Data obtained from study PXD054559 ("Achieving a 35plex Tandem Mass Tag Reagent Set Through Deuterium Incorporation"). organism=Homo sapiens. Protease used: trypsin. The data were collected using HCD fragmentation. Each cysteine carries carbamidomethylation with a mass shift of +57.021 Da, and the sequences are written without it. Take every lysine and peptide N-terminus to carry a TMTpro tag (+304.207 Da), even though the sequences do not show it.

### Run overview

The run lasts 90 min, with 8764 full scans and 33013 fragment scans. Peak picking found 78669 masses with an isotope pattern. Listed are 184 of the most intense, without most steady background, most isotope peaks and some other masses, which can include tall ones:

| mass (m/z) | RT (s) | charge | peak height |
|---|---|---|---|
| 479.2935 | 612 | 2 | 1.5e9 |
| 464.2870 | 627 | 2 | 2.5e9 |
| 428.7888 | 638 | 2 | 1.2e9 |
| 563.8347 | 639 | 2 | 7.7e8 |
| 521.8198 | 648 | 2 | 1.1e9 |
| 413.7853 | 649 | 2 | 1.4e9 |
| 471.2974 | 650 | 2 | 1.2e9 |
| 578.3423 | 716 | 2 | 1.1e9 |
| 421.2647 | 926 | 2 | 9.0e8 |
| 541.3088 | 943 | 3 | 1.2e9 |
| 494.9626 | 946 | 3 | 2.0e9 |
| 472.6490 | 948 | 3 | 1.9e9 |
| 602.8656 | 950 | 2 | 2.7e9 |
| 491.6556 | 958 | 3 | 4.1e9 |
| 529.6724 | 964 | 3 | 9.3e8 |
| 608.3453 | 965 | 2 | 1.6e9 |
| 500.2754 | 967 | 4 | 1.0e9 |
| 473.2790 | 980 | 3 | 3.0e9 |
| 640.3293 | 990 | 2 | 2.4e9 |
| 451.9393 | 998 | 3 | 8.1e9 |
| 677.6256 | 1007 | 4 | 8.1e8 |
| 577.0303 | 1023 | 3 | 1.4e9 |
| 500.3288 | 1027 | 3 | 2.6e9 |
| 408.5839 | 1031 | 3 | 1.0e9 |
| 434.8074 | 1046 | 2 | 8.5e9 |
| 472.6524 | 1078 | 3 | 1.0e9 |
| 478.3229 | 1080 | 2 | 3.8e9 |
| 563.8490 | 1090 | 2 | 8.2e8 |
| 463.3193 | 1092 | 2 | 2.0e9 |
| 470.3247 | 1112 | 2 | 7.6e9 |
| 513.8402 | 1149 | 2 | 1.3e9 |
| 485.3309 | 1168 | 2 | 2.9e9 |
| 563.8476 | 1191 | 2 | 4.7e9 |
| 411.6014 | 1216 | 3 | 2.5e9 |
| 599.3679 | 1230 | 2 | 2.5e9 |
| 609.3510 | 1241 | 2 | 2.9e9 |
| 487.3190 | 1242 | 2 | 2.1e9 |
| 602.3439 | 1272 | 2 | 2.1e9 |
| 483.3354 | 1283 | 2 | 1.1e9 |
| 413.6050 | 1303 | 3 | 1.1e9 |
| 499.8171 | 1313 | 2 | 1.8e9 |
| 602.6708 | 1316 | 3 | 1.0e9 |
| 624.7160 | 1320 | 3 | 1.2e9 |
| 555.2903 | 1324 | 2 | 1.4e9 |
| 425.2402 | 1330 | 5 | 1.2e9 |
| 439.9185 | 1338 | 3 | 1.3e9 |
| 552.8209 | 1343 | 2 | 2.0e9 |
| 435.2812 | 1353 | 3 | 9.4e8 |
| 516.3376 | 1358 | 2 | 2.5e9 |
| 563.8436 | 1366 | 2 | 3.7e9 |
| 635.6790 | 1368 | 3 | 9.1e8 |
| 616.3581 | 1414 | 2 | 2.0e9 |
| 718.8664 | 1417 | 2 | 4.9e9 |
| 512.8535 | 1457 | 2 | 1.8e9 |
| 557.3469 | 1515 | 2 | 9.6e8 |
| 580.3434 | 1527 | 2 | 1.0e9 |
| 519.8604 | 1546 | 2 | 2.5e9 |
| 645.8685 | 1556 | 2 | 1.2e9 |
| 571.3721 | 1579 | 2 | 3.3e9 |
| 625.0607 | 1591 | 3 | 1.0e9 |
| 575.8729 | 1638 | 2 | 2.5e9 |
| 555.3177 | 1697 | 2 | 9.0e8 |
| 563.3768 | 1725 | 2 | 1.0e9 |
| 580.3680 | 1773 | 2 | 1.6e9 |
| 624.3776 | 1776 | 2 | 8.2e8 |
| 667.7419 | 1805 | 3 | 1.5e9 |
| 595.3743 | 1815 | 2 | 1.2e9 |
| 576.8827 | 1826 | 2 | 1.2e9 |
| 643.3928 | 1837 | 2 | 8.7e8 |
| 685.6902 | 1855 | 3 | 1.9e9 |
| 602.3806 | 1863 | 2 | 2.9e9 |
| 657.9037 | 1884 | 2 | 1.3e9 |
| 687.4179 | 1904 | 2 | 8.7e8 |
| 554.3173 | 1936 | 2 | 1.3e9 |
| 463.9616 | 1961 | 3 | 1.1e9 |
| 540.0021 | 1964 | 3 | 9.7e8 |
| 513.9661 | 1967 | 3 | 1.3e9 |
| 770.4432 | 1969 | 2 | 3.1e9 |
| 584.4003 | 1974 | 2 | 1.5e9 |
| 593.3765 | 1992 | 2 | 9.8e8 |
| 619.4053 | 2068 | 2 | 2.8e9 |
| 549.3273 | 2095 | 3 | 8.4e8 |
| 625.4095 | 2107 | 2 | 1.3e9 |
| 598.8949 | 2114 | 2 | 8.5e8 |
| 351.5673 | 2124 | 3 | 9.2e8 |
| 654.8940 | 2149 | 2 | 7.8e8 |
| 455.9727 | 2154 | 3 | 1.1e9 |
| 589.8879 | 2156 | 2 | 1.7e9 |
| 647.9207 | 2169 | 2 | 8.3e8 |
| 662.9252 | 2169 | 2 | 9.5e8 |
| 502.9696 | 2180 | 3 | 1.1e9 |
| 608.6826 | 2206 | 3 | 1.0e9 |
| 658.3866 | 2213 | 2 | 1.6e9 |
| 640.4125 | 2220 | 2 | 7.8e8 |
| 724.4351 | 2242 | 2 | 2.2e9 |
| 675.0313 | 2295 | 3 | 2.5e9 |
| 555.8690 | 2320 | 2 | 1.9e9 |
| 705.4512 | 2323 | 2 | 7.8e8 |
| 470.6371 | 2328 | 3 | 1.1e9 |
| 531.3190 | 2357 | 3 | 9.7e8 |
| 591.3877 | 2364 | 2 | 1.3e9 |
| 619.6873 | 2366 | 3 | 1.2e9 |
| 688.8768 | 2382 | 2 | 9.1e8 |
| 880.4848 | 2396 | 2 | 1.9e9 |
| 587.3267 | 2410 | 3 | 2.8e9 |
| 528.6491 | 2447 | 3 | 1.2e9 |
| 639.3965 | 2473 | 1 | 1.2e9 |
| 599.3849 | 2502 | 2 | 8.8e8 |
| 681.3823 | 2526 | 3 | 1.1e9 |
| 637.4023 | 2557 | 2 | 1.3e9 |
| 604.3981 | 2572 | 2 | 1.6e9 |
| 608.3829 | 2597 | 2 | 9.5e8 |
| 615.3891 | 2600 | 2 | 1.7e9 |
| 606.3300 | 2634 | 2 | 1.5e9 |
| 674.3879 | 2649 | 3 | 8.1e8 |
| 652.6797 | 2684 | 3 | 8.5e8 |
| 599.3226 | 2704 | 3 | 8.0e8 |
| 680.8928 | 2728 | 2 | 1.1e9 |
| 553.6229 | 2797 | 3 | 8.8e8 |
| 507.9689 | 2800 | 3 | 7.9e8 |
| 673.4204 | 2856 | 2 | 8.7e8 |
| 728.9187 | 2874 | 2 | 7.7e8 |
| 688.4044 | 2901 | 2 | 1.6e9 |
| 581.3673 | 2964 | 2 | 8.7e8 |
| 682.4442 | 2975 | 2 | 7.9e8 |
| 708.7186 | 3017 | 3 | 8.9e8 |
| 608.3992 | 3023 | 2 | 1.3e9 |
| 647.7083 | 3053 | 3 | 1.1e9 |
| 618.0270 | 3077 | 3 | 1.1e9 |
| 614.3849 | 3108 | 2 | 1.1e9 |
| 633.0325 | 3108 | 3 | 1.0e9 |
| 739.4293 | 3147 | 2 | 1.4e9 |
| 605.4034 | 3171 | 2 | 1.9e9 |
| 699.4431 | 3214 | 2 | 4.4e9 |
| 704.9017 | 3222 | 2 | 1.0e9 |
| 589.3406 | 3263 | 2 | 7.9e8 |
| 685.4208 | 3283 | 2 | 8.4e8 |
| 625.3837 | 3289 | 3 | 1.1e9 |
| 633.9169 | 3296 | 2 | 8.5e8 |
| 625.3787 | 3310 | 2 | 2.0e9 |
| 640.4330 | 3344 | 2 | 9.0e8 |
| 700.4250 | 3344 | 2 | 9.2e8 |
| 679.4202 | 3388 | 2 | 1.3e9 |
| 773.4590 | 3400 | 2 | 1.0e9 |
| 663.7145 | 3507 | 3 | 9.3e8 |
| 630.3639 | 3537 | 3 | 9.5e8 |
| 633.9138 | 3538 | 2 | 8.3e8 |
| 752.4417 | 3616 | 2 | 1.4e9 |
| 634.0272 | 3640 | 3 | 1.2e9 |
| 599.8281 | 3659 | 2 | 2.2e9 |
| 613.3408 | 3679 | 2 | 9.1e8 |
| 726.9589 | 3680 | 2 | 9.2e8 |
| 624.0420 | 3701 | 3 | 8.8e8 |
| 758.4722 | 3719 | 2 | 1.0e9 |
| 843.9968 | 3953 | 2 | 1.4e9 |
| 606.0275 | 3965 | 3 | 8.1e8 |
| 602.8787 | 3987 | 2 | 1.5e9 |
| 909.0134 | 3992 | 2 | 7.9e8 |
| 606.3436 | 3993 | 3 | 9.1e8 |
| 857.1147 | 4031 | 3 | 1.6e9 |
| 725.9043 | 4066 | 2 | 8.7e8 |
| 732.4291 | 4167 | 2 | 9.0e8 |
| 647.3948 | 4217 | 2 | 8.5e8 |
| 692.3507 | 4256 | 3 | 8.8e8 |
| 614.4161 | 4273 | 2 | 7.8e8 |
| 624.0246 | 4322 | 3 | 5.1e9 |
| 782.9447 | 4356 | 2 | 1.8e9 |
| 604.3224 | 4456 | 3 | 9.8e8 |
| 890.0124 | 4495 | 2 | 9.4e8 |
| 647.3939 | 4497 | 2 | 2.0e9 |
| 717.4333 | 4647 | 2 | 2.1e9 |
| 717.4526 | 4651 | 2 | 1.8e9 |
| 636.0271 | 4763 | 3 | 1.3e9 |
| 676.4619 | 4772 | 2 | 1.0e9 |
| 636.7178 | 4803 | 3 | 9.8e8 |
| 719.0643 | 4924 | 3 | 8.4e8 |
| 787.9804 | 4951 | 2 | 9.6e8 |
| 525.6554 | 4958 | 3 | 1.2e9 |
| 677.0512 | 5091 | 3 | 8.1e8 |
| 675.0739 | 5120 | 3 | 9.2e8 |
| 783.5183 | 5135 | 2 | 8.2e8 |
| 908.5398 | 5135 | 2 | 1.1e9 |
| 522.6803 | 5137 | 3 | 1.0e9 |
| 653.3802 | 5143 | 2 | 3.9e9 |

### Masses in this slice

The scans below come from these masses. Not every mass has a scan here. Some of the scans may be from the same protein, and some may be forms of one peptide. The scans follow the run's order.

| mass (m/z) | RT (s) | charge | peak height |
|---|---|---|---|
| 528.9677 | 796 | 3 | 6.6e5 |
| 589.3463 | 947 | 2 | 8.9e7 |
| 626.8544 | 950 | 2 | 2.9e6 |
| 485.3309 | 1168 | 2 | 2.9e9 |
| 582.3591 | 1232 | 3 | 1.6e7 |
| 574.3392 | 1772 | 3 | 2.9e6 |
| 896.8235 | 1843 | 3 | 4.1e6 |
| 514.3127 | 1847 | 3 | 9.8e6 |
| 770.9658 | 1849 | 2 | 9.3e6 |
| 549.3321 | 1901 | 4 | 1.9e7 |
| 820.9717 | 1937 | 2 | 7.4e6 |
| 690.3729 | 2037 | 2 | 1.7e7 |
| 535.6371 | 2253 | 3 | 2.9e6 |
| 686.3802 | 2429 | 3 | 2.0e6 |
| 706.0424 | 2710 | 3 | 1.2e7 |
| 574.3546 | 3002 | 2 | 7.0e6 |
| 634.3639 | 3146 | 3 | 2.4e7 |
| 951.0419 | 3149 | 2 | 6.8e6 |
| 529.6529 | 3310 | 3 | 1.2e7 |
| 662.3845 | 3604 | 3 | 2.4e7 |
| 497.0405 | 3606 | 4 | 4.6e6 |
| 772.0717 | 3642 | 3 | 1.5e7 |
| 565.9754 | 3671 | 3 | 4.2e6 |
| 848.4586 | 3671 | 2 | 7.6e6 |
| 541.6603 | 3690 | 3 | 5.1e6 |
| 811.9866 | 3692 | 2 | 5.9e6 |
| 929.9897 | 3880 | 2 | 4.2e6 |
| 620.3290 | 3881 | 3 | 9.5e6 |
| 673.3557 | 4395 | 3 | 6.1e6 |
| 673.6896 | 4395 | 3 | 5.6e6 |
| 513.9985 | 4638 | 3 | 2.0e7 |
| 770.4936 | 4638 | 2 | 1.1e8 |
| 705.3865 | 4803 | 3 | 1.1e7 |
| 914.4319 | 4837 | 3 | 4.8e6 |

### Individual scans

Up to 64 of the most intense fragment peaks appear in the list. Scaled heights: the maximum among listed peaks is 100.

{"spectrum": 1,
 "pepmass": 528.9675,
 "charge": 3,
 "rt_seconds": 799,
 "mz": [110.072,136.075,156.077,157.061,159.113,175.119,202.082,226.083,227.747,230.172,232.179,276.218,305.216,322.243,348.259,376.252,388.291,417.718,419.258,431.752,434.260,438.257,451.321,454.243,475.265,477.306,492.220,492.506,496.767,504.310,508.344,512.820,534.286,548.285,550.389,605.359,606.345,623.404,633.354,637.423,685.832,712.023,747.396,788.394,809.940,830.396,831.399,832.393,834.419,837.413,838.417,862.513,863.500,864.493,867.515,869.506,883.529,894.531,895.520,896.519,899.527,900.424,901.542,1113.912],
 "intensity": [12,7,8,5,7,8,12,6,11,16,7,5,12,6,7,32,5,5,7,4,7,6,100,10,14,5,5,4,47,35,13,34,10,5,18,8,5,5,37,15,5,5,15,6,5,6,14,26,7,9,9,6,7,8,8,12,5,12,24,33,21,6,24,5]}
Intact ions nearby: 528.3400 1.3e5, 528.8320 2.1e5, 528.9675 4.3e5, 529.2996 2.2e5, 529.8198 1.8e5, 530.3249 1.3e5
Leading candidate: AQENSNSVK 99%
Protein: Activating signal cointegrator 1 (TRIP4, Q15650)
Fragment matches:
- 305.216: intact tag
- 348.259: a1
- 376.252: b1
- 451.321: y1
- 504.310: b2
- 550.389: y2
- 605.359: a3
- 633.354: b3
- 637.423: y3
- 747.396: b4

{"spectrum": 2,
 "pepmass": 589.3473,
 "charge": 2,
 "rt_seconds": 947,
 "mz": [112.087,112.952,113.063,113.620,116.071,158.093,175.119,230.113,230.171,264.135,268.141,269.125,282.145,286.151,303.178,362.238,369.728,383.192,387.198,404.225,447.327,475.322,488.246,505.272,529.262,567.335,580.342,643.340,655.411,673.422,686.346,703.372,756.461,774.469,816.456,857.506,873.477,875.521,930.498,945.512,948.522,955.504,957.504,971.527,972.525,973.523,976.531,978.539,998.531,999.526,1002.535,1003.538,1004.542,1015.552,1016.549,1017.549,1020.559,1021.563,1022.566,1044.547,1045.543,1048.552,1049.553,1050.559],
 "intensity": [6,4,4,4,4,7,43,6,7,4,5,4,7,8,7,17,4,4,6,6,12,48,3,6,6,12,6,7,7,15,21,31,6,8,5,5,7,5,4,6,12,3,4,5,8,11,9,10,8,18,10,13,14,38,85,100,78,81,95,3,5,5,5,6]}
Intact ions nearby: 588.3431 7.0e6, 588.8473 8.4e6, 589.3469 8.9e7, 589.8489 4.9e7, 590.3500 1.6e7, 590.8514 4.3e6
Leading candidate: GLPTTTQR 99%
Protein: Isoform 2 of Polyadenylate-binding protein 4 (PABPC4, Q13310-2) (or a close relative)
Fragment matches:
- 112.087: immonium R-17
- 158.093: y1-17
- 175.119: y1
- 286.151: y2-17
- 303.178: y2
- 362.238: b1
- 387.198: y3-17
- 404.225: y3
- 447.327: a2
- 475.322: b2
- 488.246: y4-17
- 505.272: y4
- 529.262: PTTTQ internal
- 580.342: parent-18^2
- 655.411: b4-18
- 673.422: b4
- 686.346: y6-17
- 703.372: y6
- 756.461: b5-18
- 774.469: b5
- 816.456: y7
- 857.506: b6-18
- 875.521: b6

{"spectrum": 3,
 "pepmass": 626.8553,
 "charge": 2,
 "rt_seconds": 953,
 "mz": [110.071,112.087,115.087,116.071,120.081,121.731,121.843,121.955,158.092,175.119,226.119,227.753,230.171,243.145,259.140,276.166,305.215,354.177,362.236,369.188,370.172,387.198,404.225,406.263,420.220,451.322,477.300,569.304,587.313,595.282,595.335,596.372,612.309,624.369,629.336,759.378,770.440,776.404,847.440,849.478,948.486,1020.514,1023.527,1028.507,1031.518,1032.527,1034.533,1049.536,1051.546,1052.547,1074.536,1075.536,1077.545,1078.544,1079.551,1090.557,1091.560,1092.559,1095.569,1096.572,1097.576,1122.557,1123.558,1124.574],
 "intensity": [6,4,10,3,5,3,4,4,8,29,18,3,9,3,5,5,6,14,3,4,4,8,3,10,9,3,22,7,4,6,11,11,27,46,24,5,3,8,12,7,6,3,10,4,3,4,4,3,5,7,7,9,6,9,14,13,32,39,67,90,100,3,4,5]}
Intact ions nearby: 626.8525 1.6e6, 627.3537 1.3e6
Leading candidate: TAFPQQTR 99%
Protein: E3 ubiquitin-protein ligase DZIP3 (DZIP3, Q86Y13)
Fragment matches:
- 112.087: immonium R-17
- 120.081: immonium F
- 158.092: y1-17
- 175.119: y1
- 259.140: y2-17
- 276.166: y2
- 305.215: intact tag
- 354.177: PQQ internal
- 387.198: y3-17
- 404.225: y3
- 406.263: b1
- 477.300: b2
- 596.372: a3
- 612.309: y5-17
- 624.369: b3
- 629.336: y5
- 759.378: y6-17
- 776.404: y6
- 847.440: y7
- 849.478: b5

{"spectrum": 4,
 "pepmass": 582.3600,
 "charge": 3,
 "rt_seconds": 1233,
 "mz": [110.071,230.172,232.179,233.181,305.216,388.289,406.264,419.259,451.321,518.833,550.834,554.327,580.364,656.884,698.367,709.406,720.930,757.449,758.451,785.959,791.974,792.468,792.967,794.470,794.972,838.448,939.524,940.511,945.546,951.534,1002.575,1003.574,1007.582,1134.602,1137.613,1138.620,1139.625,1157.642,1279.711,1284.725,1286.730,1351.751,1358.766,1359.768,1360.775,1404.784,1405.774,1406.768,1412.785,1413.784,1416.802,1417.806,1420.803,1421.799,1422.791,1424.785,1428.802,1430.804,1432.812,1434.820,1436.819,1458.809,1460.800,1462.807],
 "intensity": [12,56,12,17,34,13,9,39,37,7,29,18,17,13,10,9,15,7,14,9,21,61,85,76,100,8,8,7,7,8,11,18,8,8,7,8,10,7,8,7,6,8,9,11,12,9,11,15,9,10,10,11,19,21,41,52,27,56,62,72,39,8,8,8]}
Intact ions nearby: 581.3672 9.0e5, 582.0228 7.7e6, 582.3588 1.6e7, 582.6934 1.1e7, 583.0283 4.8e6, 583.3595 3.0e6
Leading candidate: GKLEEEK 85%
Protein: Centrosomal protein of 55 kDa (CEP55, Q53EZ4)
Fragment matches:
- 305.216: intact tag
- 451.321: y1
- 518.833: b4^2
- 580.364: y2
- 709.406: y3
- 838.448: y4
- 951.534: y5

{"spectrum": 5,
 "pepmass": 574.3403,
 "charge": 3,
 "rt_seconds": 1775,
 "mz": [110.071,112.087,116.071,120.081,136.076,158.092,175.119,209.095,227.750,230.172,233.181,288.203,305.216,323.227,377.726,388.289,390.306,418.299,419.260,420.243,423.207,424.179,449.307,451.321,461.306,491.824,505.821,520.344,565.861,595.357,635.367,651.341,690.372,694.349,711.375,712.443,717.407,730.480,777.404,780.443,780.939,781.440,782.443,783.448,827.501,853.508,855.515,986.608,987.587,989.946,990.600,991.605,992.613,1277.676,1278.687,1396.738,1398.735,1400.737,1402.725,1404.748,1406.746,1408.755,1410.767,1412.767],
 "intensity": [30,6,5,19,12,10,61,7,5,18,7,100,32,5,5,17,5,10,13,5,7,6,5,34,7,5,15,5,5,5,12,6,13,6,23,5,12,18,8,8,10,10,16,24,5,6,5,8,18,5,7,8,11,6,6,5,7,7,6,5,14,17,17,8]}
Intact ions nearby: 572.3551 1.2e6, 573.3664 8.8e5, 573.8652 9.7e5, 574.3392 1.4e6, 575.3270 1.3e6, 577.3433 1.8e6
Leading candidate: LCKPPNDLR 95%
Protein: Kelch repeat and BTB domain-containing protein 8 (KBTBD8, Q8NFY9)
Fragment matches:
- 112.087: immonium R-17
- 158.092: y1-17
- 175.119: y1
- 288.203: y2
- 305.216: intact tag
- 390.306: a1
- 418.299: b1
- 505.821: b3^2
- 694.349: y6-17
- 711.375: y6
- 717.407: b7^2
- 992.613: b3-18

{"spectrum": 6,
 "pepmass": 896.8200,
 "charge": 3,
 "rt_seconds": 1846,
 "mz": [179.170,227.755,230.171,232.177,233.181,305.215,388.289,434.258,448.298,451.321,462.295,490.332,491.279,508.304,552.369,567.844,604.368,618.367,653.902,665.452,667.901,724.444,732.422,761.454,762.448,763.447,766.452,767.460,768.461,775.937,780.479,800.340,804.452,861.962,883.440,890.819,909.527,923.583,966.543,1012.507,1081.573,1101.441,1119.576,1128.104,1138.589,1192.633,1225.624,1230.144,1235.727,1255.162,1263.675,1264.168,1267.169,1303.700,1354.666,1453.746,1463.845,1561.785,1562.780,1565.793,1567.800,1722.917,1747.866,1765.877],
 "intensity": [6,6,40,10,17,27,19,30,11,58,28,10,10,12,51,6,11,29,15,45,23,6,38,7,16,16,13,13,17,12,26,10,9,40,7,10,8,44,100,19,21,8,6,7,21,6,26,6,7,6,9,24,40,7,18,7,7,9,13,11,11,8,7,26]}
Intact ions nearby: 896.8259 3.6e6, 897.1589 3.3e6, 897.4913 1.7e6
Leading candidate: EGKPGGTVESGN[+0.9840]GEDLTK 99%
Protein: Lariat debranching enzyme (DBR1, Q9UK59)
Fragment matches:
- 305.215: intact tag
- 434.258: b1
- 451.321: y1
- 462.295: b3^2
- 490.332: GK internal
- 491.279: b2
- 552.369: y2
- 567.844: b6^2
- 618.367: b7^2
- 665.452: y3
- 667.901: b8^2
- 732.422: b9^2
- 763.447: y4-17
- 775.937: b10^2
- 780.479: y4
- 804.452: b11^2
- 861.962: b12^2
- 883.440: y15^2
- 890.819: parent-18^3
- 909.527: y5
- 923.583: b3
- 966.543: y6
- 1012.507: b15^2
- 1081.573: y7
- 1119.576: b17^2
- 1128.104: y17^2
- 1138.589: y8
- 1225.624: y9
- 1235.727: b7
- 1354.666: y10
- 1453.746: y11
- 1463.845: b9
- 1722.917: b12
- 1747.866: y15-18
- 1765.877: y15

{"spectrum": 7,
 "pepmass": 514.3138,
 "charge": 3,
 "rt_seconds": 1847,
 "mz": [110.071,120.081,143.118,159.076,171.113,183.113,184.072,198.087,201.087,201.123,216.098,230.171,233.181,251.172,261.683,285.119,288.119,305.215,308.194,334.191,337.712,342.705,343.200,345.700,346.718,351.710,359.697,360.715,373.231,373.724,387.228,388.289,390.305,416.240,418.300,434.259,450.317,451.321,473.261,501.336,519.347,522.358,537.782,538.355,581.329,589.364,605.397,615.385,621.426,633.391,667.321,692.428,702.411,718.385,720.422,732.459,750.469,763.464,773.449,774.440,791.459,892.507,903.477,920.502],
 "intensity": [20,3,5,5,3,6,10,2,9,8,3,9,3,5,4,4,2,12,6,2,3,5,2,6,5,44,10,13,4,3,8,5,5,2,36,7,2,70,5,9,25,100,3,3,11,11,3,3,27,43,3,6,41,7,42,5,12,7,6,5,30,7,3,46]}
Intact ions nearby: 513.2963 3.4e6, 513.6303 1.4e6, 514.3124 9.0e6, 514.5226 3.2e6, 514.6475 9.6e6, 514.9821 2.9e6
Leading candidate: LTNSAEVAK 99%
Protein: Heat shock 70 kDa protein 14 (HSPA14, Q0VDF9)
Fragment matches:
- 143.118: VA-28 internal
- 159.076: SA internal
- 171.113: VA internal
- 198.087: TN-18 internal
- 201.087: AE internal
- 216.098: TN internal
- 261.683: y2^2
- 288.119: SAE internal
- 305.215: intact tag
- 390.305: a1
- 418.300: b1
- 451.321: y1
- 501.336: b2-18
- 519.347: b2
- 522.358: y2
- 605.397: a3
- 615.385: b3-18
- 621.426: y3
- 633.391: b3
- 692.428: a4
- 702.411: b4-18
- 720.422: b4
- 732.459: y4-18
- 750.469: y4
- 763.464: a5
- 773.449: b5-18
- 774.440: b5-17
- 791.459: b5
- 892.507: a6
- 903.477: b6-17
- 920.502: b6

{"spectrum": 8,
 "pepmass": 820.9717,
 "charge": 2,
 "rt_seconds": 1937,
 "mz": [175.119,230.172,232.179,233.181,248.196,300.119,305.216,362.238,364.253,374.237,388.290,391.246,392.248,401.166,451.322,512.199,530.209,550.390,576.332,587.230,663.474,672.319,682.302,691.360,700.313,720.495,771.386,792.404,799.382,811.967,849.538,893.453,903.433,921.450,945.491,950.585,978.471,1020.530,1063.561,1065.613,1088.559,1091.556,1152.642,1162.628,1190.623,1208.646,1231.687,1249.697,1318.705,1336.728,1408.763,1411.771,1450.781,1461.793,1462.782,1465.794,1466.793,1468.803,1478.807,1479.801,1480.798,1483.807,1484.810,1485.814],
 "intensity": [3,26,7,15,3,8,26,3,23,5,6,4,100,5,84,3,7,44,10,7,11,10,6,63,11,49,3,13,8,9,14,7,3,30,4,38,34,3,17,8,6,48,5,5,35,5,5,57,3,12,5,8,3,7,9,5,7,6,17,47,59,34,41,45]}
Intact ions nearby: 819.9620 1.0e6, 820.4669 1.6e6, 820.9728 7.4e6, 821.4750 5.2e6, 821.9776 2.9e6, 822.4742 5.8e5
Leading candidate: SPSDTEGLVK 99%
Protein: Myelin protein zero-like protein 1 (MPZL1, O95297)
Fragment matches:
- 300.119: PSD internal
- 305.216: intact tag
- 364.253: a1
- 392.248: b1
- 401.166: PSDT internal
- 451.322: y1
- 530.209: PSDTE internal
- 550.390: y2
- 576.332: b3
- 587.230: PSDTEG internal
- 663.474: y3
- 691.360: b4
- 720.495: y4
- 792.404: b5
- 811.967: parent-18^2
- 849.538: y5
- 893.453: a6
- 903.433: b6-18
- 921.450: b6
- 950.585: y6
- 978.471: b7
- 1063.561: a8
- 1065.613: y7
- 1091.556: b8
- 1152.642: y8
- 1162.628: a9
- 1190.623: b9
- 1231.687: y9-18
- 1249.697: y9

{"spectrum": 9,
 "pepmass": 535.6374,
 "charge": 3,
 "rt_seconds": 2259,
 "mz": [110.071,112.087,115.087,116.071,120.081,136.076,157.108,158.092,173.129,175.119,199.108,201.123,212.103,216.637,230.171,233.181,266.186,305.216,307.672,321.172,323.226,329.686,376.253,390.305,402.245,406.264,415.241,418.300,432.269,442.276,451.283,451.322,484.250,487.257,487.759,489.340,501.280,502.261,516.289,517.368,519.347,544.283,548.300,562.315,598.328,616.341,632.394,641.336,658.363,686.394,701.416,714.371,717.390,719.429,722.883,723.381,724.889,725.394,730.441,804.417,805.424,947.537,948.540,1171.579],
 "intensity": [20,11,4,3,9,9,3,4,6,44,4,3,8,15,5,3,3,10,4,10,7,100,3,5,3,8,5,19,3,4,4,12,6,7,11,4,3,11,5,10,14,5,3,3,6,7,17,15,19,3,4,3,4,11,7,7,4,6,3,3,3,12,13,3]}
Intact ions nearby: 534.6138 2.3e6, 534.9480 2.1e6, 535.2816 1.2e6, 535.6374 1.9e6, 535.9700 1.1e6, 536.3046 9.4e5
Leading candidate: LVDSLDPETRR 99%
Protein: Mitochondrial intermediate peptidase (MIPEP, Q99797)
Fragment matches:
- 112.087: immonium R-17
- 157.108: y1-18
- 158.092: y1-17
- 173.129: SL-28 internal
- 175.119: y1
- 201.123: SL internal
- 216.637: y3^2
- 305.216: intact tag
- 321.172: y5-17^2
- 329.686: y5^2
- 390.305: a1
- 415.241: y3-17
- 418.300: b1
- 432.269: y3
- 484.250: PETR internal
- 487.257: y8^2
- 517.368: b2
- 544.283: y4-17
- 632.394: b3
- 641.336: y5-17
- 658.363: y5
- 701.416: b4-18
- 719.429: b4
- 947.537: b6
- 948.540: b6 13C

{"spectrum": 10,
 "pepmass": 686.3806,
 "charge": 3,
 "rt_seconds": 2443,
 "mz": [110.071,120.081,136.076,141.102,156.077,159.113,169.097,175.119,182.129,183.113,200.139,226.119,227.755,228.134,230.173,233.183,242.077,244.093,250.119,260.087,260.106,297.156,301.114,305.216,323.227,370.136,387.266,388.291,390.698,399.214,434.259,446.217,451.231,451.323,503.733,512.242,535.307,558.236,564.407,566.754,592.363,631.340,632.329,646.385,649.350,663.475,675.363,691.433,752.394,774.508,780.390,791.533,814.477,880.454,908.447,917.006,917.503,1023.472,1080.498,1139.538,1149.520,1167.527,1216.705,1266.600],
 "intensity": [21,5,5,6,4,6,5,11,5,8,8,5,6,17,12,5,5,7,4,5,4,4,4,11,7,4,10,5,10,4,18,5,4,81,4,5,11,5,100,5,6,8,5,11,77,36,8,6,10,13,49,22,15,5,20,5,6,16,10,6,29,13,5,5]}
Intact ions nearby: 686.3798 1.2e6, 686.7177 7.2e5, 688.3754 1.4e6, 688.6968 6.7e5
Leading candidate: ETNMQDGSVQVIK 99%
Protein: Protein kintoun (DNAAF2, Q9NVR5)
Fragment matches:
- 200.139: VQ-28 internal
- 228.134: VQ internal
- 242.077: DGS-18 internal
- 244.093: QD internal
- 260.087: DGS internal
- 260.106: MQ internal
- 301.114: QDG internal
- 305.216: intact tag
- 434.259: b1
- 451.323: y1
- 535.307: b2
- 564.407: y2
- 631.340: b3-18
- 632.329: b3-17
- 649.350: b3
- 663.475: y3
- 752.394: a4
- 774.508: y4-17
- 780.390: b4
- 791.533: y4
- 880.454: a5
- 908.447: b5
- 1023.472: b6
- 1080.498: b7
- 1139.538: a8
- 1149.520: b8-18
- 1167.527: b8
- 1266.600: b9

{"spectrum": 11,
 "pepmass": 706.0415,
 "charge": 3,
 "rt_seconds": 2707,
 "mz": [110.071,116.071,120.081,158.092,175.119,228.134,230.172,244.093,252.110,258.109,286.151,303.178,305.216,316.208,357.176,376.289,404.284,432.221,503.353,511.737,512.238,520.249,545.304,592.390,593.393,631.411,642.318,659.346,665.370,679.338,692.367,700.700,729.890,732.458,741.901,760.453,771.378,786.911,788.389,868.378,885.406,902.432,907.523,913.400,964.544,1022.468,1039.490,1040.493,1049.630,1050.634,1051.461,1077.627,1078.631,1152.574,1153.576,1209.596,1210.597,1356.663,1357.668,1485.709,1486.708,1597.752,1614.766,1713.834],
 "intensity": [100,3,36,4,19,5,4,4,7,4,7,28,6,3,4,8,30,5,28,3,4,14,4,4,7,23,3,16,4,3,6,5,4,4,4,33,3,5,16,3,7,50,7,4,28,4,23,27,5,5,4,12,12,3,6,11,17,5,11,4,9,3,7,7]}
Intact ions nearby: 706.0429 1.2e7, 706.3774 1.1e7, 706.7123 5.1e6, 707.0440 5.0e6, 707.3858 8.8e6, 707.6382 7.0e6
Leading candidate: VVQEFGLHNENLEQR 99%
Protein: Terminal uridylyltransferase 7 (TUT7, Q5VYS8)
Fragment matches:
- 110.071: immonium H
- 120.081: immonium F
- 158.092: y1-17
- 175.119: y1
- 228.134: VQ internal
- 244.093: NE internal
- 252.110: HN internal
- 258.109: QE internal
- 286.151: y2-17
- 303.178: y2
- 305.216: intact tag
- 357.176: VQE internal
- 376.289: a1
- 404.284: b1
- 432.221: y3
- 503.353: b2
- 511.737: y8-17^2
- 512.238: y8-17^2 13C
- 520.249: y8^2
- 545.304: y4
- 631.411: b3
- 642.318: y5-17
- 659.346: y5
- 732.458: a4
- 760.453: b4
- 788.389: y6
- 885.406: y7-17
- 902.432: y7
- 907.523: b5
- 964.544: b6
- 1022.468: y8-17
- 1039.490: y8
- 1040.493: y8 13C
- 1049.630: a7
- 1050.634: a7 13C
- 1077.627: b7
- 1078.631: b7 13C
- 1152.574: y9
- 1209.596: y10
- 1210.597: y10 13C
- 1356.663: y11
- 1485.709: y12

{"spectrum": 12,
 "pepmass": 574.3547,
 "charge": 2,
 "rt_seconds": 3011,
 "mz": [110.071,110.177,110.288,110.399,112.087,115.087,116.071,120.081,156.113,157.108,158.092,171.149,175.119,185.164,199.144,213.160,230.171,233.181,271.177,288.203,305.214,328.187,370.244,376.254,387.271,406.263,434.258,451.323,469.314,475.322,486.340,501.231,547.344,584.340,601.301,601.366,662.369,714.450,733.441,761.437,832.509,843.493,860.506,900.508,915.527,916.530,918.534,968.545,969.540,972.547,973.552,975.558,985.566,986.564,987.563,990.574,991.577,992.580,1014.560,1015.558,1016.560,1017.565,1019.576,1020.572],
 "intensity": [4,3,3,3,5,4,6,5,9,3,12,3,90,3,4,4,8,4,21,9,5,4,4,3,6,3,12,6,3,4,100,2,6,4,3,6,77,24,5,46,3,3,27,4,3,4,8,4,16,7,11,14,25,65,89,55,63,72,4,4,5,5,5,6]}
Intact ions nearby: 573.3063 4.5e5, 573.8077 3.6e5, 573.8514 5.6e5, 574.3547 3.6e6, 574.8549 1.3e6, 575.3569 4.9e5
Leading candidate: ELDVVLR 99%
Protein: Probable tRNA (uracil-O(2)-)-methyltransferase (TRMT44, Q8IYL2)
Fragment matches:
- 112.087: immonium R-17
- 157.108: y1-18
- 158.092: y1-17
- 171.149: VV-28 internal
- 175.119: y1
- 185.164: VL-28 internal
- 199.144: VV internal
- 213.160: VL internal
- 271.177: y2-17
- 288.203: y2
- 305.214: intact tag
- 328.187: LDV internal
- 370.244: y3-17
- 387.271: y3
- 406.263: a1
- 434.258: b1
- 469.314: y4-17
- 486.340: y4
- 547.344: b2
- 584.340: y5-17
- 601.366: y5
- 662.369: b3
- 714.450: y6
- 733.441: a4
- 761.437: b4
- 832.509: a5
- 860.506: b5

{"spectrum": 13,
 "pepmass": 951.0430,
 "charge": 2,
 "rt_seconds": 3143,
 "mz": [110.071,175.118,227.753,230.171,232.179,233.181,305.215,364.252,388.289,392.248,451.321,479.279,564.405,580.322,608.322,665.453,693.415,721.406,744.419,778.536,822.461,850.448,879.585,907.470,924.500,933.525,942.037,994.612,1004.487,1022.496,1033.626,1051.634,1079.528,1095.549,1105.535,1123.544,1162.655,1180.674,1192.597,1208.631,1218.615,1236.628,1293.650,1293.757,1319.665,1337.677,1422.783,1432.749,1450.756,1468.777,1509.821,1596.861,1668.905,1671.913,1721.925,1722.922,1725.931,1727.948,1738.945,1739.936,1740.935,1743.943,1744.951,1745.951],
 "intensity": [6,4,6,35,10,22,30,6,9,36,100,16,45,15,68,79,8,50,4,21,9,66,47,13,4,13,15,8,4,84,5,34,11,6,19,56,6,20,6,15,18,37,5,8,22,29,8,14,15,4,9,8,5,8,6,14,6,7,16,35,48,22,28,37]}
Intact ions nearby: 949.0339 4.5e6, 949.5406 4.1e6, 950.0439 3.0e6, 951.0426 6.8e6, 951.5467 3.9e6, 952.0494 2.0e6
Leading candidate: SSELEGDTITLK 99%
Protein: Serine/threonine-protein kinase MARK2 (MARK2, Q7KZI7)
Fragment matches:
- 305.215: intact tag
- 364.252: a1
- 392.248: b1
- 451.321: y1
- 479.279: b2
- 564.405: y2
- 580.322: a3
- 608.322: b3
- 665.453: y3
- 693.415: a4
- 721.406: b4
- 778.536: y4
- 850.448: b5
- 879.585: y5
- 907.470: b6
- 942.037: parent-18^2
- 994.612: y6
- 1004.487: b7-18
- 1022.496: b7
- 1033.626: y7-18
- 1051.634: y7
- 1095.549: a8
- 1105.535: b8-18
- 1123.544: b8
- 1162.655: y8-18
- 1180.674: y8
- 1208.631: a9
- 1218.615: b9-18
- 1236.628: b9
- 1293.757: y9
- 1319.665: b10-18
- 1337.677: b10
- 1432.749: b11-18
- 1450.756: b11
- 1509.821: y11

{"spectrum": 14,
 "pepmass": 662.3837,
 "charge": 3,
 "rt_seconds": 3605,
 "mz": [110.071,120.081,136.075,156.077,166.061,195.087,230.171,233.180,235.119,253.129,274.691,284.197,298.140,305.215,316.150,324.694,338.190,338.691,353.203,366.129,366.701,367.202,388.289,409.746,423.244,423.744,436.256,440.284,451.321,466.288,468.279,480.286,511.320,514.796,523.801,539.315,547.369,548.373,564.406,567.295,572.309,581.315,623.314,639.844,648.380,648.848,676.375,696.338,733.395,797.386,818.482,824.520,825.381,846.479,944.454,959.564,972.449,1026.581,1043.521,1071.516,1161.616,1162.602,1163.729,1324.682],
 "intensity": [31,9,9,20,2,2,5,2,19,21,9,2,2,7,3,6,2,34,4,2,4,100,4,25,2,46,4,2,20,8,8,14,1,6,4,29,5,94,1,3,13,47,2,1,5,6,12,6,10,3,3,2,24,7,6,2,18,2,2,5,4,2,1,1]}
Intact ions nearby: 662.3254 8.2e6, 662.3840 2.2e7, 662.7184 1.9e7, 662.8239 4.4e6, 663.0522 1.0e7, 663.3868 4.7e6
Leading candidate: YAHGLISDYIPK 99%
Protein: Ribonuclease H2 subunit B (RNASEH2B, Q5TBB1)
Fragment matches:
- 110.071: immonium H
- 136.075: immonium Y
- 195.087: HG internal
- 274.691: y2^2
- 284.197: GLI internal
- 298.140: ISD-18 internal
- 305.215: intact tag
- 316.150: ISD internal
- 338.691: b3^2
- 366.129: SDY internal
- 367.202: b4^2
- 423.744: b5^2
- 440.284: a1
- 451.321: y1
- 468.279: b1
- 480.286: b6^2
- 511.320: a2
- 514.796: b7-18^2
- 523.801: b7^2
- 539.315: b2
- 548.373: y2
- 572.309: b8-18^2
- 581.315: b8^2
- 648.380: a3
- 676.375: b3
- 733.395: b4
- 818.482: a5
- 824.520: y4
- 846.479: b5
- 959.564: b6
- 1026.581: y6
- 1161.616: b8
- 1324.682: b9

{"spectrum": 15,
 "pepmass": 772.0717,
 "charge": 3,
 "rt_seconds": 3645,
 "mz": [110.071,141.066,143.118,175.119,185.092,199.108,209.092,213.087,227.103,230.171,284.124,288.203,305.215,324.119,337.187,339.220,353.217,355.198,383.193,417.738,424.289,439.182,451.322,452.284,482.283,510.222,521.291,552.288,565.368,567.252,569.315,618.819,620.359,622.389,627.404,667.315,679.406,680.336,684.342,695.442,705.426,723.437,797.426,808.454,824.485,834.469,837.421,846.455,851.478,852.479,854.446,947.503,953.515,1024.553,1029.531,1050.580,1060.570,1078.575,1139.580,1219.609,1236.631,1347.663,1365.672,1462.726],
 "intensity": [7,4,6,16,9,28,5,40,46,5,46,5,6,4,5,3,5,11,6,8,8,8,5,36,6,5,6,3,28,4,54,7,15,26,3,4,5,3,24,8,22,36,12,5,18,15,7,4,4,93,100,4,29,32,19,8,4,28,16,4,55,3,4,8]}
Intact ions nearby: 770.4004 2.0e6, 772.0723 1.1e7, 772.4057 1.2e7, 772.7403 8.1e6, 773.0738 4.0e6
Leading candidate: FLGTEPEPDAVGLDSGHIR 99%
Protein: Thiosulfate sulfurtransferase (TST, Q16762)
Fragment matches:
- 110.071: immonium H
- 175.119: y1
- 185.092: PD-28 internal
- 199.108: EP-28 internal
- 209.092: EP-18 internal
- 213.087: PD internal
- 227.103: EP internal
- 284.124: PDA internal
- 288.203: y2
- 305.215: intact tag
- 383.193: PDAV internal
- 424.289: a1
- 439.182: PEPD internal
- 452.284: b1
- 482.283: y4
- 510.222: PEPDA internal
- 552.288: y5-17
- 565.368: b2
- 569.315: y5
- 618.819: y12^2
- 622.389: b3
- 667.315: y6-17
- 684.342: y6
- 695.442: a4
- 705.426: b4-18
- 723.437: b4
- 797.426: y7
- 824.485: a5
- 834.469: b5-18
- 837.421: y8-17
- 852.479: b5
- 854.446: y8
- 953.515: y9
- 1024.553: y10
- 1050.580: a7
- 1060.570: b7-18
- 1078.575: b7
- 1139.580: y11
- 1219.609: y12-17
- 1236.631: y12
- 1347.663: y13-18
- 1365.672: y13
- 1462.726: y14

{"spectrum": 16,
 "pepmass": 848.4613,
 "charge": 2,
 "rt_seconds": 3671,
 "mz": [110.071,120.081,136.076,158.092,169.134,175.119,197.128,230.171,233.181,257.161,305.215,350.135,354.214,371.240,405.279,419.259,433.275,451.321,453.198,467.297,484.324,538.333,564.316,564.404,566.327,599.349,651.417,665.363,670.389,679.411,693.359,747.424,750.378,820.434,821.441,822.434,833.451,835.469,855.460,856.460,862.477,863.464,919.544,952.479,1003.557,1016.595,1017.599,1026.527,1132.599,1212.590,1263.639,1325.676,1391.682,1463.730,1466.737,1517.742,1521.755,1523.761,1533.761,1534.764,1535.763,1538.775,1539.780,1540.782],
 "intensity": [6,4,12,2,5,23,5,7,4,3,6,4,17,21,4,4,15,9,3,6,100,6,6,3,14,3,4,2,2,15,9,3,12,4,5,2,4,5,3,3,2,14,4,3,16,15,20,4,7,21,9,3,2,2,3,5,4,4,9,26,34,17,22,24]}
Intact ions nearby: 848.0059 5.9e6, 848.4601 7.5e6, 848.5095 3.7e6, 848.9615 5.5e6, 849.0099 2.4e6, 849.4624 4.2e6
Leading candidate: QMEGIYADIPVR 99%
Protein: Nuclear prelamin A recognition factor (NARF, Q9UHQ1)
Fragment matches:
- 136.076: immonium Y
- 158.092: y1-17
- 169.134: PV-28 internal
- 175.119: y1
- 197.128: PV internal
- 257.161: y2-17
- 305.215: intact tag
- 350.135: YAD internal
- 354.214: y3-17
- 371.240: y3
- 405.279: a1
- 433.275: b1
- 467.297: y4-17
- 484.324: y4
- 564.316: b2
- 599.349: y5
- 665.363: a3
- 670.389: y6
- 693.359: b3
- 750.378: b4
- 833.451: y7
- 835.469: a5
- 863.464: b5
- 1003.557: y9
- 1026.527: b6
- 1132.599: y10
- 1212.590: b8
- 1263.639: y11
- 1325.676: b9
Probably co-isolated: GGFLPPEEIK (2+, m/z 848.01): b2 419.259, y1 451.321, y2 564.404, b3 566.327, b4 679.411, y5 919.544, y6 1016.595

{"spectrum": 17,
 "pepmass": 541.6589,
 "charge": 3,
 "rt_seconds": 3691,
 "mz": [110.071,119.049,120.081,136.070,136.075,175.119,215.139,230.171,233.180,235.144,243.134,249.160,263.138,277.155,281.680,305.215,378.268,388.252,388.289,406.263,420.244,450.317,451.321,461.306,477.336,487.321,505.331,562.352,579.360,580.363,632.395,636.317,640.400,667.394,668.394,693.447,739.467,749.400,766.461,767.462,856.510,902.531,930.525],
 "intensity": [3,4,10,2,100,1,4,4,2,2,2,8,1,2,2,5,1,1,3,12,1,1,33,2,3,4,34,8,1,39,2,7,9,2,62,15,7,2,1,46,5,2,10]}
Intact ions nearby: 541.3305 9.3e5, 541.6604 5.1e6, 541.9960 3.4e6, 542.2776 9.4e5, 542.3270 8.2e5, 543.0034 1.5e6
Leading candidate: TVYVYLEK 99%
Protein: Cohesin subunit SA-2 (STAG2, Q8N3U4)
Fragment matches:
- 136.075: immonium Y
- 215.139: LE-28 internal
- 235.144: VY-28 internal
- 243.134: LE internal
- 249.160: YL-28 internal
- 263.138: VY internal
- 277.155: YL internal
- 281.680: y2-18^2
- 305.215: intact tag
- 378.268: a1
- 406.263: b1
- 420.244: y4-17^2
- 451.321: y1
- 477.336: a2
- 487.321: b2-18
- 505.331: b2
- 562.352: y2-18
- 580.363: y2
- 640.400: a3
- 668.394: b3
- 693.447: y3
- 739.467: a4
- 767.462: b4
- 856.510: y4
- 902.531: a5
- 930.525: b5

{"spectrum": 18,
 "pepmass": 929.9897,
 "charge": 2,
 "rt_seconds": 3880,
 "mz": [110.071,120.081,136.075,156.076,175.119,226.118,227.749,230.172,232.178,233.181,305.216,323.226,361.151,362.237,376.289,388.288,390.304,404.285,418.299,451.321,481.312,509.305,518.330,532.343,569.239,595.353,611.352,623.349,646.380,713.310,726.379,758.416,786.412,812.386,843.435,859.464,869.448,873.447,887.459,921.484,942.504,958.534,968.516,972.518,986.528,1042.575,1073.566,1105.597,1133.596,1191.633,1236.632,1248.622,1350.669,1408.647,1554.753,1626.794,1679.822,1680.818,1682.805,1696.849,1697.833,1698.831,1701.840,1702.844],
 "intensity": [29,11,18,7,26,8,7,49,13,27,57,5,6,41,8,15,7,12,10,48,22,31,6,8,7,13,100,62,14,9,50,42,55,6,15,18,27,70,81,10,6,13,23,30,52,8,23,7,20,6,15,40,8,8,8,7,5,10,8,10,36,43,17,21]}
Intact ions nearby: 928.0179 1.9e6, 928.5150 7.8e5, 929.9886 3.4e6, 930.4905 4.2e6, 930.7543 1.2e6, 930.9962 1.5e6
Leading candidate: GFNYTVFDCK 99%
Protein: Dynein axonemal assembly factor 10 (DNAAF10, Q96MX6)
Fragment matches:
- 120.081: immonium F
- 136.075: immonium Y
- 305.216: intact tag
- 362.237: b1
- 451.321: y1
- 481.312: a2
- 509.305: b2
- 595.353: a3
- 611.352: y2
- 623.349: b3
- 726.379: y3
- 758.416: a4
- 786.412: b4
- 859.464: a5
- 869.448: b5-18
- 873.447: y4
- 887.459: b5
- 958.534: a6
- 968.516: b6-18
- 972.518: y5
- 986.528: b6
- 1073.566: y6
- 1105.597: a7
- 1133.596: b7
- 1236.632: y7
- 1248.622: b8
- 1350.669: y8
- 1408.647: b9

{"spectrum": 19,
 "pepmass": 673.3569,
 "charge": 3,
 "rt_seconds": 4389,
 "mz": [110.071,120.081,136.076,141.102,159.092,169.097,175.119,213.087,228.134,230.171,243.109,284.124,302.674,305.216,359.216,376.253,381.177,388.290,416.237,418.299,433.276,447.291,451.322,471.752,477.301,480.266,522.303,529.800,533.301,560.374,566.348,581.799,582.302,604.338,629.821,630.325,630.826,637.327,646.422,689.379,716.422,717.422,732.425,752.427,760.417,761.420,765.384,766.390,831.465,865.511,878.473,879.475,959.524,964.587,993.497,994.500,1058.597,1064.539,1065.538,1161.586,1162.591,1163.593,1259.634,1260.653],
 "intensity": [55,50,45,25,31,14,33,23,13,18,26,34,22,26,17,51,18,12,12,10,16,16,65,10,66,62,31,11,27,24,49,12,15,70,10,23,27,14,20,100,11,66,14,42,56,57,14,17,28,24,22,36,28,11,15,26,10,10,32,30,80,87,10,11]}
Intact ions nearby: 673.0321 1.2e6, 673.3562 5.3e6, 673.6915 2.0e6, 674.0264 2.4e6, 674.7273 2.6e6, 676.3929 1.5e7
Leading candidate: ATPDAPPADLQDFLSR 99%
Protein: DnaJ homolog subfamily C member 14 (DNAJC14, Q6Y2X3)
Fragment matches:
- 120.081: immonium F
- 175.119: y1
- 284.124: PDA internal
- 305.216: intact tag
- 376.253: b1
- 381.177: PDAP internal
- 477.301: b2
- 522.303: y4
- 629.821: y11^2
- 637.327: y5
- 689.379: b4
- 732.425: a5
- 760.417: b5
- 765.384: y6
- 878.473: y7
- 993.497: y8
- 1064.539: y9
- 1161.586: y10

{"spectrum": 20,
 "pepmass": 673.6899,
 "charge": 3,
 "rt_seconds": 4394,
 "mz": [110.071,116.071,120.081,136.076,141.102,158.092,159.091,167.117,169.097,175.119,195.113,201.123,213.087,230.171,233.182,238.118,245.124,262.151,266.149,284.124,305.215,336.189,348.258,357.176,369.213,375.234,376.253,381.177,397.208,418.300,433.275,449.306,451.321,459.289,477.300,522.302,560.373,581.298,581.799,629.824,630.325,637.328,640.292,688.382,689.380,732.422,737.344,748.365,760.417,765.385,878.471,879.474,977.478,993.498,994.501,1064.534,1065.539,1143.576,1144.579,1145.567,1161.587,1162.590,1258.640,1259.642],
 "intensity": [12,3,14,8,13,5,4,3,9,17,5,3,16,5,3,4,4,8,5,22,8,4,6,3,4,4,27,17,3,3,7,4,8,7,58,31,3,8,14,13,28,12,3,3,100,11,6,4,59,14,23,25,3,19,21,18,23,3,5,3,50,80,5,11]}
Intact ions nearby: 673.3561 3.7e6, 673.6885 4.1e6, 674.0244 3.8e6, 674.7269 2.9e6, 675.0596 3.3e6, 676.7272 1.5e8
Leading candidate: ATPDAPPADLQDFLSR via the M+1 peak 99%
Protein: DnaJ homolog subfamily C member 14 (DNAJC14, Q6Y2X3)
Fragment matches:
- 120.081: immonium F
- 141.102: AP-28 internal
- 158.092: y1-17
- 167.117: PP-28 internal
- 169.097: AP internal
- 175.119: y1
- 195.113: PP internal
- 201.123: LS internal
- 213.087: PD internal
- 245.124: y2-17
- 262.151: y2
- 266.149: APP internal
- 284.124: PDA internal
- 305.215: intact tag
- 348.258: a1
- 357.176: DLQ internal
- 375.234: y3
- 376.253: b1
- 381.177: PDAP internal
- 397.208: PADL internal
- 449.306: a2
- 459.289: b2-18
- 477.300: b2
- 522.302: y4
- 581.298: y10^2
- 581.799: y10^2 13C
- 629.824: y11^2
- 630.325: y11^2 13C
- 637.328: y5
- 640.292: PADLQD internal
- 689.380: b4
- 732.422: a5
- 748.365: y6-17
- 760.417: b5
- 765.385: y6
- 878.471: y7
- 879.474: y7 13C
- 993.498: y8
- 994.501: y8 13C
- 1064.534: y9
- 1065.539: y9 13C
- 1143.576: y10-18
- 1144.579: y10-18 13C
- 1161.587: y10
- 1162.590: y10 13C
- 1258.640: y11
- 1259.642: y11 13C

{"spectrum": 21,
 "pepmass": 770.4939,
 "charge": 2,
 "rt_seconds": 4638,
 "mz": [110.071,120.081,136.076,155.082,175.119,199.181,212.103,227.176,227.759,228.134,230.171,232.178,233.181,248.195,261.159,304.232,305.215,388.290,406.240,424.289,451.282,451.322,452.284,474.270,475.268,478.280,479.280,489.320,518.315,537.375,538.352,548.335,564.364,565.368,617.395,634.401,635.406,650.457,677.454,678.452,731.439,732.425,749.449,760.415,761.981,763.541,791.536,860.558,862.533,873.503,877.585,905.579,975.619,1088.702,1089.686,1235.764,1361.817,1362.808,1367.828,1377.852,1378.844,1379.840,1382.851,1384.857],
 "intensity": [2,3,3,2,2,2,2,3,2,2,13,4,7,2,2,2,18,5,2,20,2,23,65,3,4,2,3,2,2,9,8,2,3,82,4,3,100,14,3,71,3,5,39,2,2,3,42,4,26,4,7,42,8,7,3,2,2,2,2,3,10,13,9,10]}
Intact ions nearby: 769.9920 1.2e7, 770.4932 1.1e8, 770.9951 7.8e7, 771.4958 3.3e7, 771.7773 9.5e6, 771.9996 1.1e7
Leading candidate: FLILNPSK 99%
Protein: Serine/threonine-protein kinase MARK2 (MARK2, Q7KZI7)
Fragment matches:
- 120.081: immonium F
- 199.181: LI-28 internal
- 212.103: NP internal
- 227.176: LI internal
- 228.134: LN internal
- 305.215: intact tag
- 424.289: a1
- 451.322: y1
- 452.284: b1
- 537.375: a2
- 538.352: y2
- 565.368: b2
- 617.395: y3-18
- 635.406: y3
- 650.457: a3
- 678.452: b3
- 731.439: y4-18
- 732.425: y4-17
- 749.449: y4
- 761.981: parent-17^2
- 763.541: a4
- 791.536: b4
- 862.533: y5
- 877.585: a5
- 905.579: b5
- 975.619: y6
- 1088.702: y7

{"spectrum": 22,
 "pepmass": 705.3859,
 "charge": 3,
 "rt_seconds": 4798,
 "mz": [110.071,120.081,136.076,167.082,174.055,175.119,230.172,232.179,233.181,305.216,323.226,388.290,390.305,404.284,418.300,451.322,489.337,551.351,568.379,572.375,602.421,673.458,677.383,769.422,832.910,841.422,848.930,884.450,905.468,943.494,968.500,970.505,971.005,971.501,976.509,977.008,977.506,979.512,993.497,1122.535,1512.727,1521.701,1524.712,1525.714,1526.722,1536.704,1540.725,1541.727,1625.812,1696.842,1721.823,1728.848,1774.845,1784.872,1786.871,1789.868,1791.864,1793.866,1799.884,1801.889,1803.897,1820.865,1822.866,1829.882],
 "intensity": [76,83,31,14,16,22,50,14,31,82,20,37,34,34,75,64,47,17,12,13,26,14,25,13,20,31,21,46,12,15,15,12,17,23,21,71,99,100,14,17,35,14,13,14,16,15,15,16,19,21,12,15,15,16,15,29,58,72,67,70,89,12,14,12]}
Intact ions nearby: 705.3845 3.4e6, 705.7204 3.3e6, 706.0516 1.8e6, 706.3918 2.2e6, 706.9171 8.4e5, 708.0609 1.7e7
Leading candidate: LALGSFVEEYNNK plus a sodium ion in place of a proton (+21.982 Da), site not determined 90%
Protein: DDB1- and CUL4-associated factor 7 (DCAF7, P61962)
Fragment matches:
- 120.081: immonium F
- 136.076: immonium Y
- 305.216: intact tag
- 390.305: a1
- 418.300: b1
- 451.322: y1
- 489.337: b2
- 602.421: b3
- 848.930: y12^2
- 993.497: y5
- 1122.535: y6
- 1512.727: y10
- 1625.812: y11
- 1696.842: y12

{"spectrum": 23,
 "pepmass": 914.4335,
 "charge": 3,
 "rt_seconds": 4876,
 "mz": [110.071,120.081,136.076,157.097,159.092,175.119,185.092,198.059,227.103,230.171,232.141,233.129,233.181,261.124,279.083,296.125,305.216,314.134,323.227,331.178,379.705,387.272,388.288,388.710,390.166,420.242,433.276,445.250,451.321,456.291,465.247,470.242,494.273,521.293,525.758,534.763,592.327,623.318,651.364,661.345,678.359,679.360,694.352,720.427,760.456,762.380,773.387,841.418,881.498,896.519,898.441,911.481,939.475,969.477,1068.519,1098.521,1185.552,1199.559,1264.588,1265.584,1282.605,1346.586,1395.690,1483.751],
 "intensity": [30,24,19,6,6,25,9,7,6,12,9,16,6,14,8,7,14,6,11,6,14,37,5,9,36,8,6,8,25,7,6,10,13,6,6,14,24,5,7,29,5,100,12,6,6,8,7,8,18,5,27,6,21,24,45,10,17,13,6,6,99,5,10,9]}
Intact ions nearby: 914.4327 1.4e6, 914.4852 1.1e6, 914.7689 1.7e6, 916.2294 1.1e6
Leading candidate: DTASPYEMM[+15.9949]LPSEAGFAEYVGR 95%
Protein: Thiosulfate sulfurtransferase (TST, Q16762)
Fragment matches:
- 120.081: immonium F
- 136.076: immonium Y
- 157.097: VG internal
- 175.119: y1
- 185.092: SP internal
- 232.141: y2
- 233.129: PY-28 internal
- 261.124: PY internal
- 279.083: MM[+15.9949] internal
- 296.125: PSE-18 internal
- 305.216: intact tag
- 314.134: PSE internal
- 390.166: PYE internal
- 420.242: b1
- 494.273: y4
- 521.293: b2
- 592.327: b3
- 623.318: y5
- 651.364: a4
- 661.345: b4-18
- 679.360: b4
- 694.352: y6
- 841.418: y7
- 898.441: y8
- 911.481: a6
- 939.475: b6
- 969.477: y9
- 1068.519: b7
- 1098.521: y10
- 1185.552: y11
- 1199.559: b8
- 1264.588: y12-18
- 1265.584: y12-17
- 1282.605: y12
- 1346.586: b9
- 1395.690: y13

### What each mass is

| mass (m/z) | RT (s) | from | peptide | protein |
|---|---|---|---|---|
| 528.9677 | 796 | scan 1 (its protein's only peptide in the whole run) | AQENSNSVK | TRIP4 (rests on one peptide) |
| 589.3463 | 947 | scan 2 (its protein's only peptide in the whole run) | GLPTTTQR | PABPC4 (or a close relative) (rests on one peptide) |
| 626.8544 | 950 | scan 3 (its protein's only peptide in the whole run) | TAFPQQTR | DZIP3 (rests on one peptide) |
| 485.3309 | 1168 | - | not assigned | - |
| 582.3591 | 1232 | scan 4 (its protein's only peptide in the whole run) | GKLEEEK | CEP55 (rests on one peptide) |
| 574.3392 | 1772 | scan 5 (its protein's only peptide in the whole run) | LCKPPNDLR | KBTBD8 (rests on one peptide) |
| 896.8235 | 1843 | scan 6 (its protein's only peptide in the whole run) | EGKPGGTVESGN[+0.9840]GEDLTK | DBR1 (rests on one peptide) |
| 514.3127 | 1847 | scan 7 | LTNSAEVAK | HSPA14 |
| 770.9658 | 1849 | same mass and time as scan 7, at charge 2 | LTNSAEVAK | HSPA14 |
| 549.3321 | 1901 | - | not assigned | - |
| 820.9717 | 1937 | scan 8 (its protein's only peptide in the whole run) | SPSDTEGLVK | MPZL1 (rests on one peptide) |
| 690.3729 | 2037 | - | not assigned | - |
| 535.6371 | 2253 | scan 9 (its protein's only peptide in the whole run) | LVDSLDPETRR | MIPEP (rests on one peptide) |
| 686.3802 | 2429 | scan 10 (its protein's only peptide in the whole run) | ETNMQDGSVQVIK | DNAAF2 (rests on one peptide) |
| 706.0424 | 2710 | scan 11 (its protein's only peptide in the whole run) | VVQEFGLHNENLEQR | TUT7 (rests on one peptide) |
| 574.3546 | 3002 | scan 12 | ELDVVLR | TRMT44 |
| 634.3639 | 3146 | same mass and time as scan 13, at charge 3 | SSELEGDTITLK | MARK2 |
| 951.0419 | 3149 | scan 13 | SSELEGDTITLK | MARK2 |
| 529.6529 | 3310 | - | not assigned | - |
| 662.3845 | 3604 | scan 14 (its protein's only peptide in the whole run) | YAHGLISDYIPK | RNASEH2B (rests on one peptide) |
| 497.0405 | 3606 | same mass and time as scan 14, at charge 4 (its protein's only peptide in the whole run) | YAHGLISDYIPK | RNASEH2B (rests on one peptide) |
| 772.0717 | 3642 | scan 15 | FLGTEPEPDAVGLDSGHIR | TST |
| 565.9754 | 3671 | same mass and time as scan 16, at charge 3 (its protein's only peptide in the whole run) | QMEGIYADIPVR | NARF (rests on one peptide) |
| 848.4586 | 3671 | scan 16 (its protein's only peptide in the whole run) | QMEGIYADIPVR | NARF (rests on one peptide) |
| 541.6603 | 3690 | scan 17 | TVYVYLEK | STAG2 |
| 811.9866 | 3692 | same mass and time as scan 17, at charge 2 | TVYVYLEK | STAG2 |
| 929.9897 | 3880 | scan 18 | GFNYTVFDCK | DNAAF10 |
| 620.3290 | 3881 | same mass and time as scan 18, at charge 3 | GFNYTVFDCK | DNAAF10 |
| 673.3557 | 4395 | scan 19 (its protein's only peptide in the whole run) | ATPDAPPADLQDFLSR | DNAJC14 (rests on one peptide) |
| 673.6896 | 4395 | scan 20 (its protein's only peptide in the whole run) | ATPDAPPADLQDFLSR via the M+1 peak | DNAJC14 (rests on one peptide) |
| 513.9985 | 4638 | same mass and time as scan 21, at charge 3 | FLILNPSK | MARK2 |
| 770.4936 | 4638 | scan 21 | FLILNPSK | MARK2 |
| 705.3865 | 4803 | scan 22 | LALGSFVEEYNNK, carrying a sodium ion in place of a proton (+21.982 Da) at an undetermined site | DCAF7 |
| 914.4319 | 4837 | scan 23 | DTASPYEMM[+15.9949]LPSEAGFAEYVGR | TST |

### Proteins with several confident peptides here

- Scans 13 and 21: 2 peptides of Serine/threonine-protein kinase MARK2 (MARK2, Q7KZI7). These scans cover residues 284-291 and 365-376 of its 788 residues.
- Scans 15 and 23: 2 peptides of Thiosulfate sulfurtransferase (TST, Q16762). These scans cover residues 66-87 and 188-206 of its 297 residues.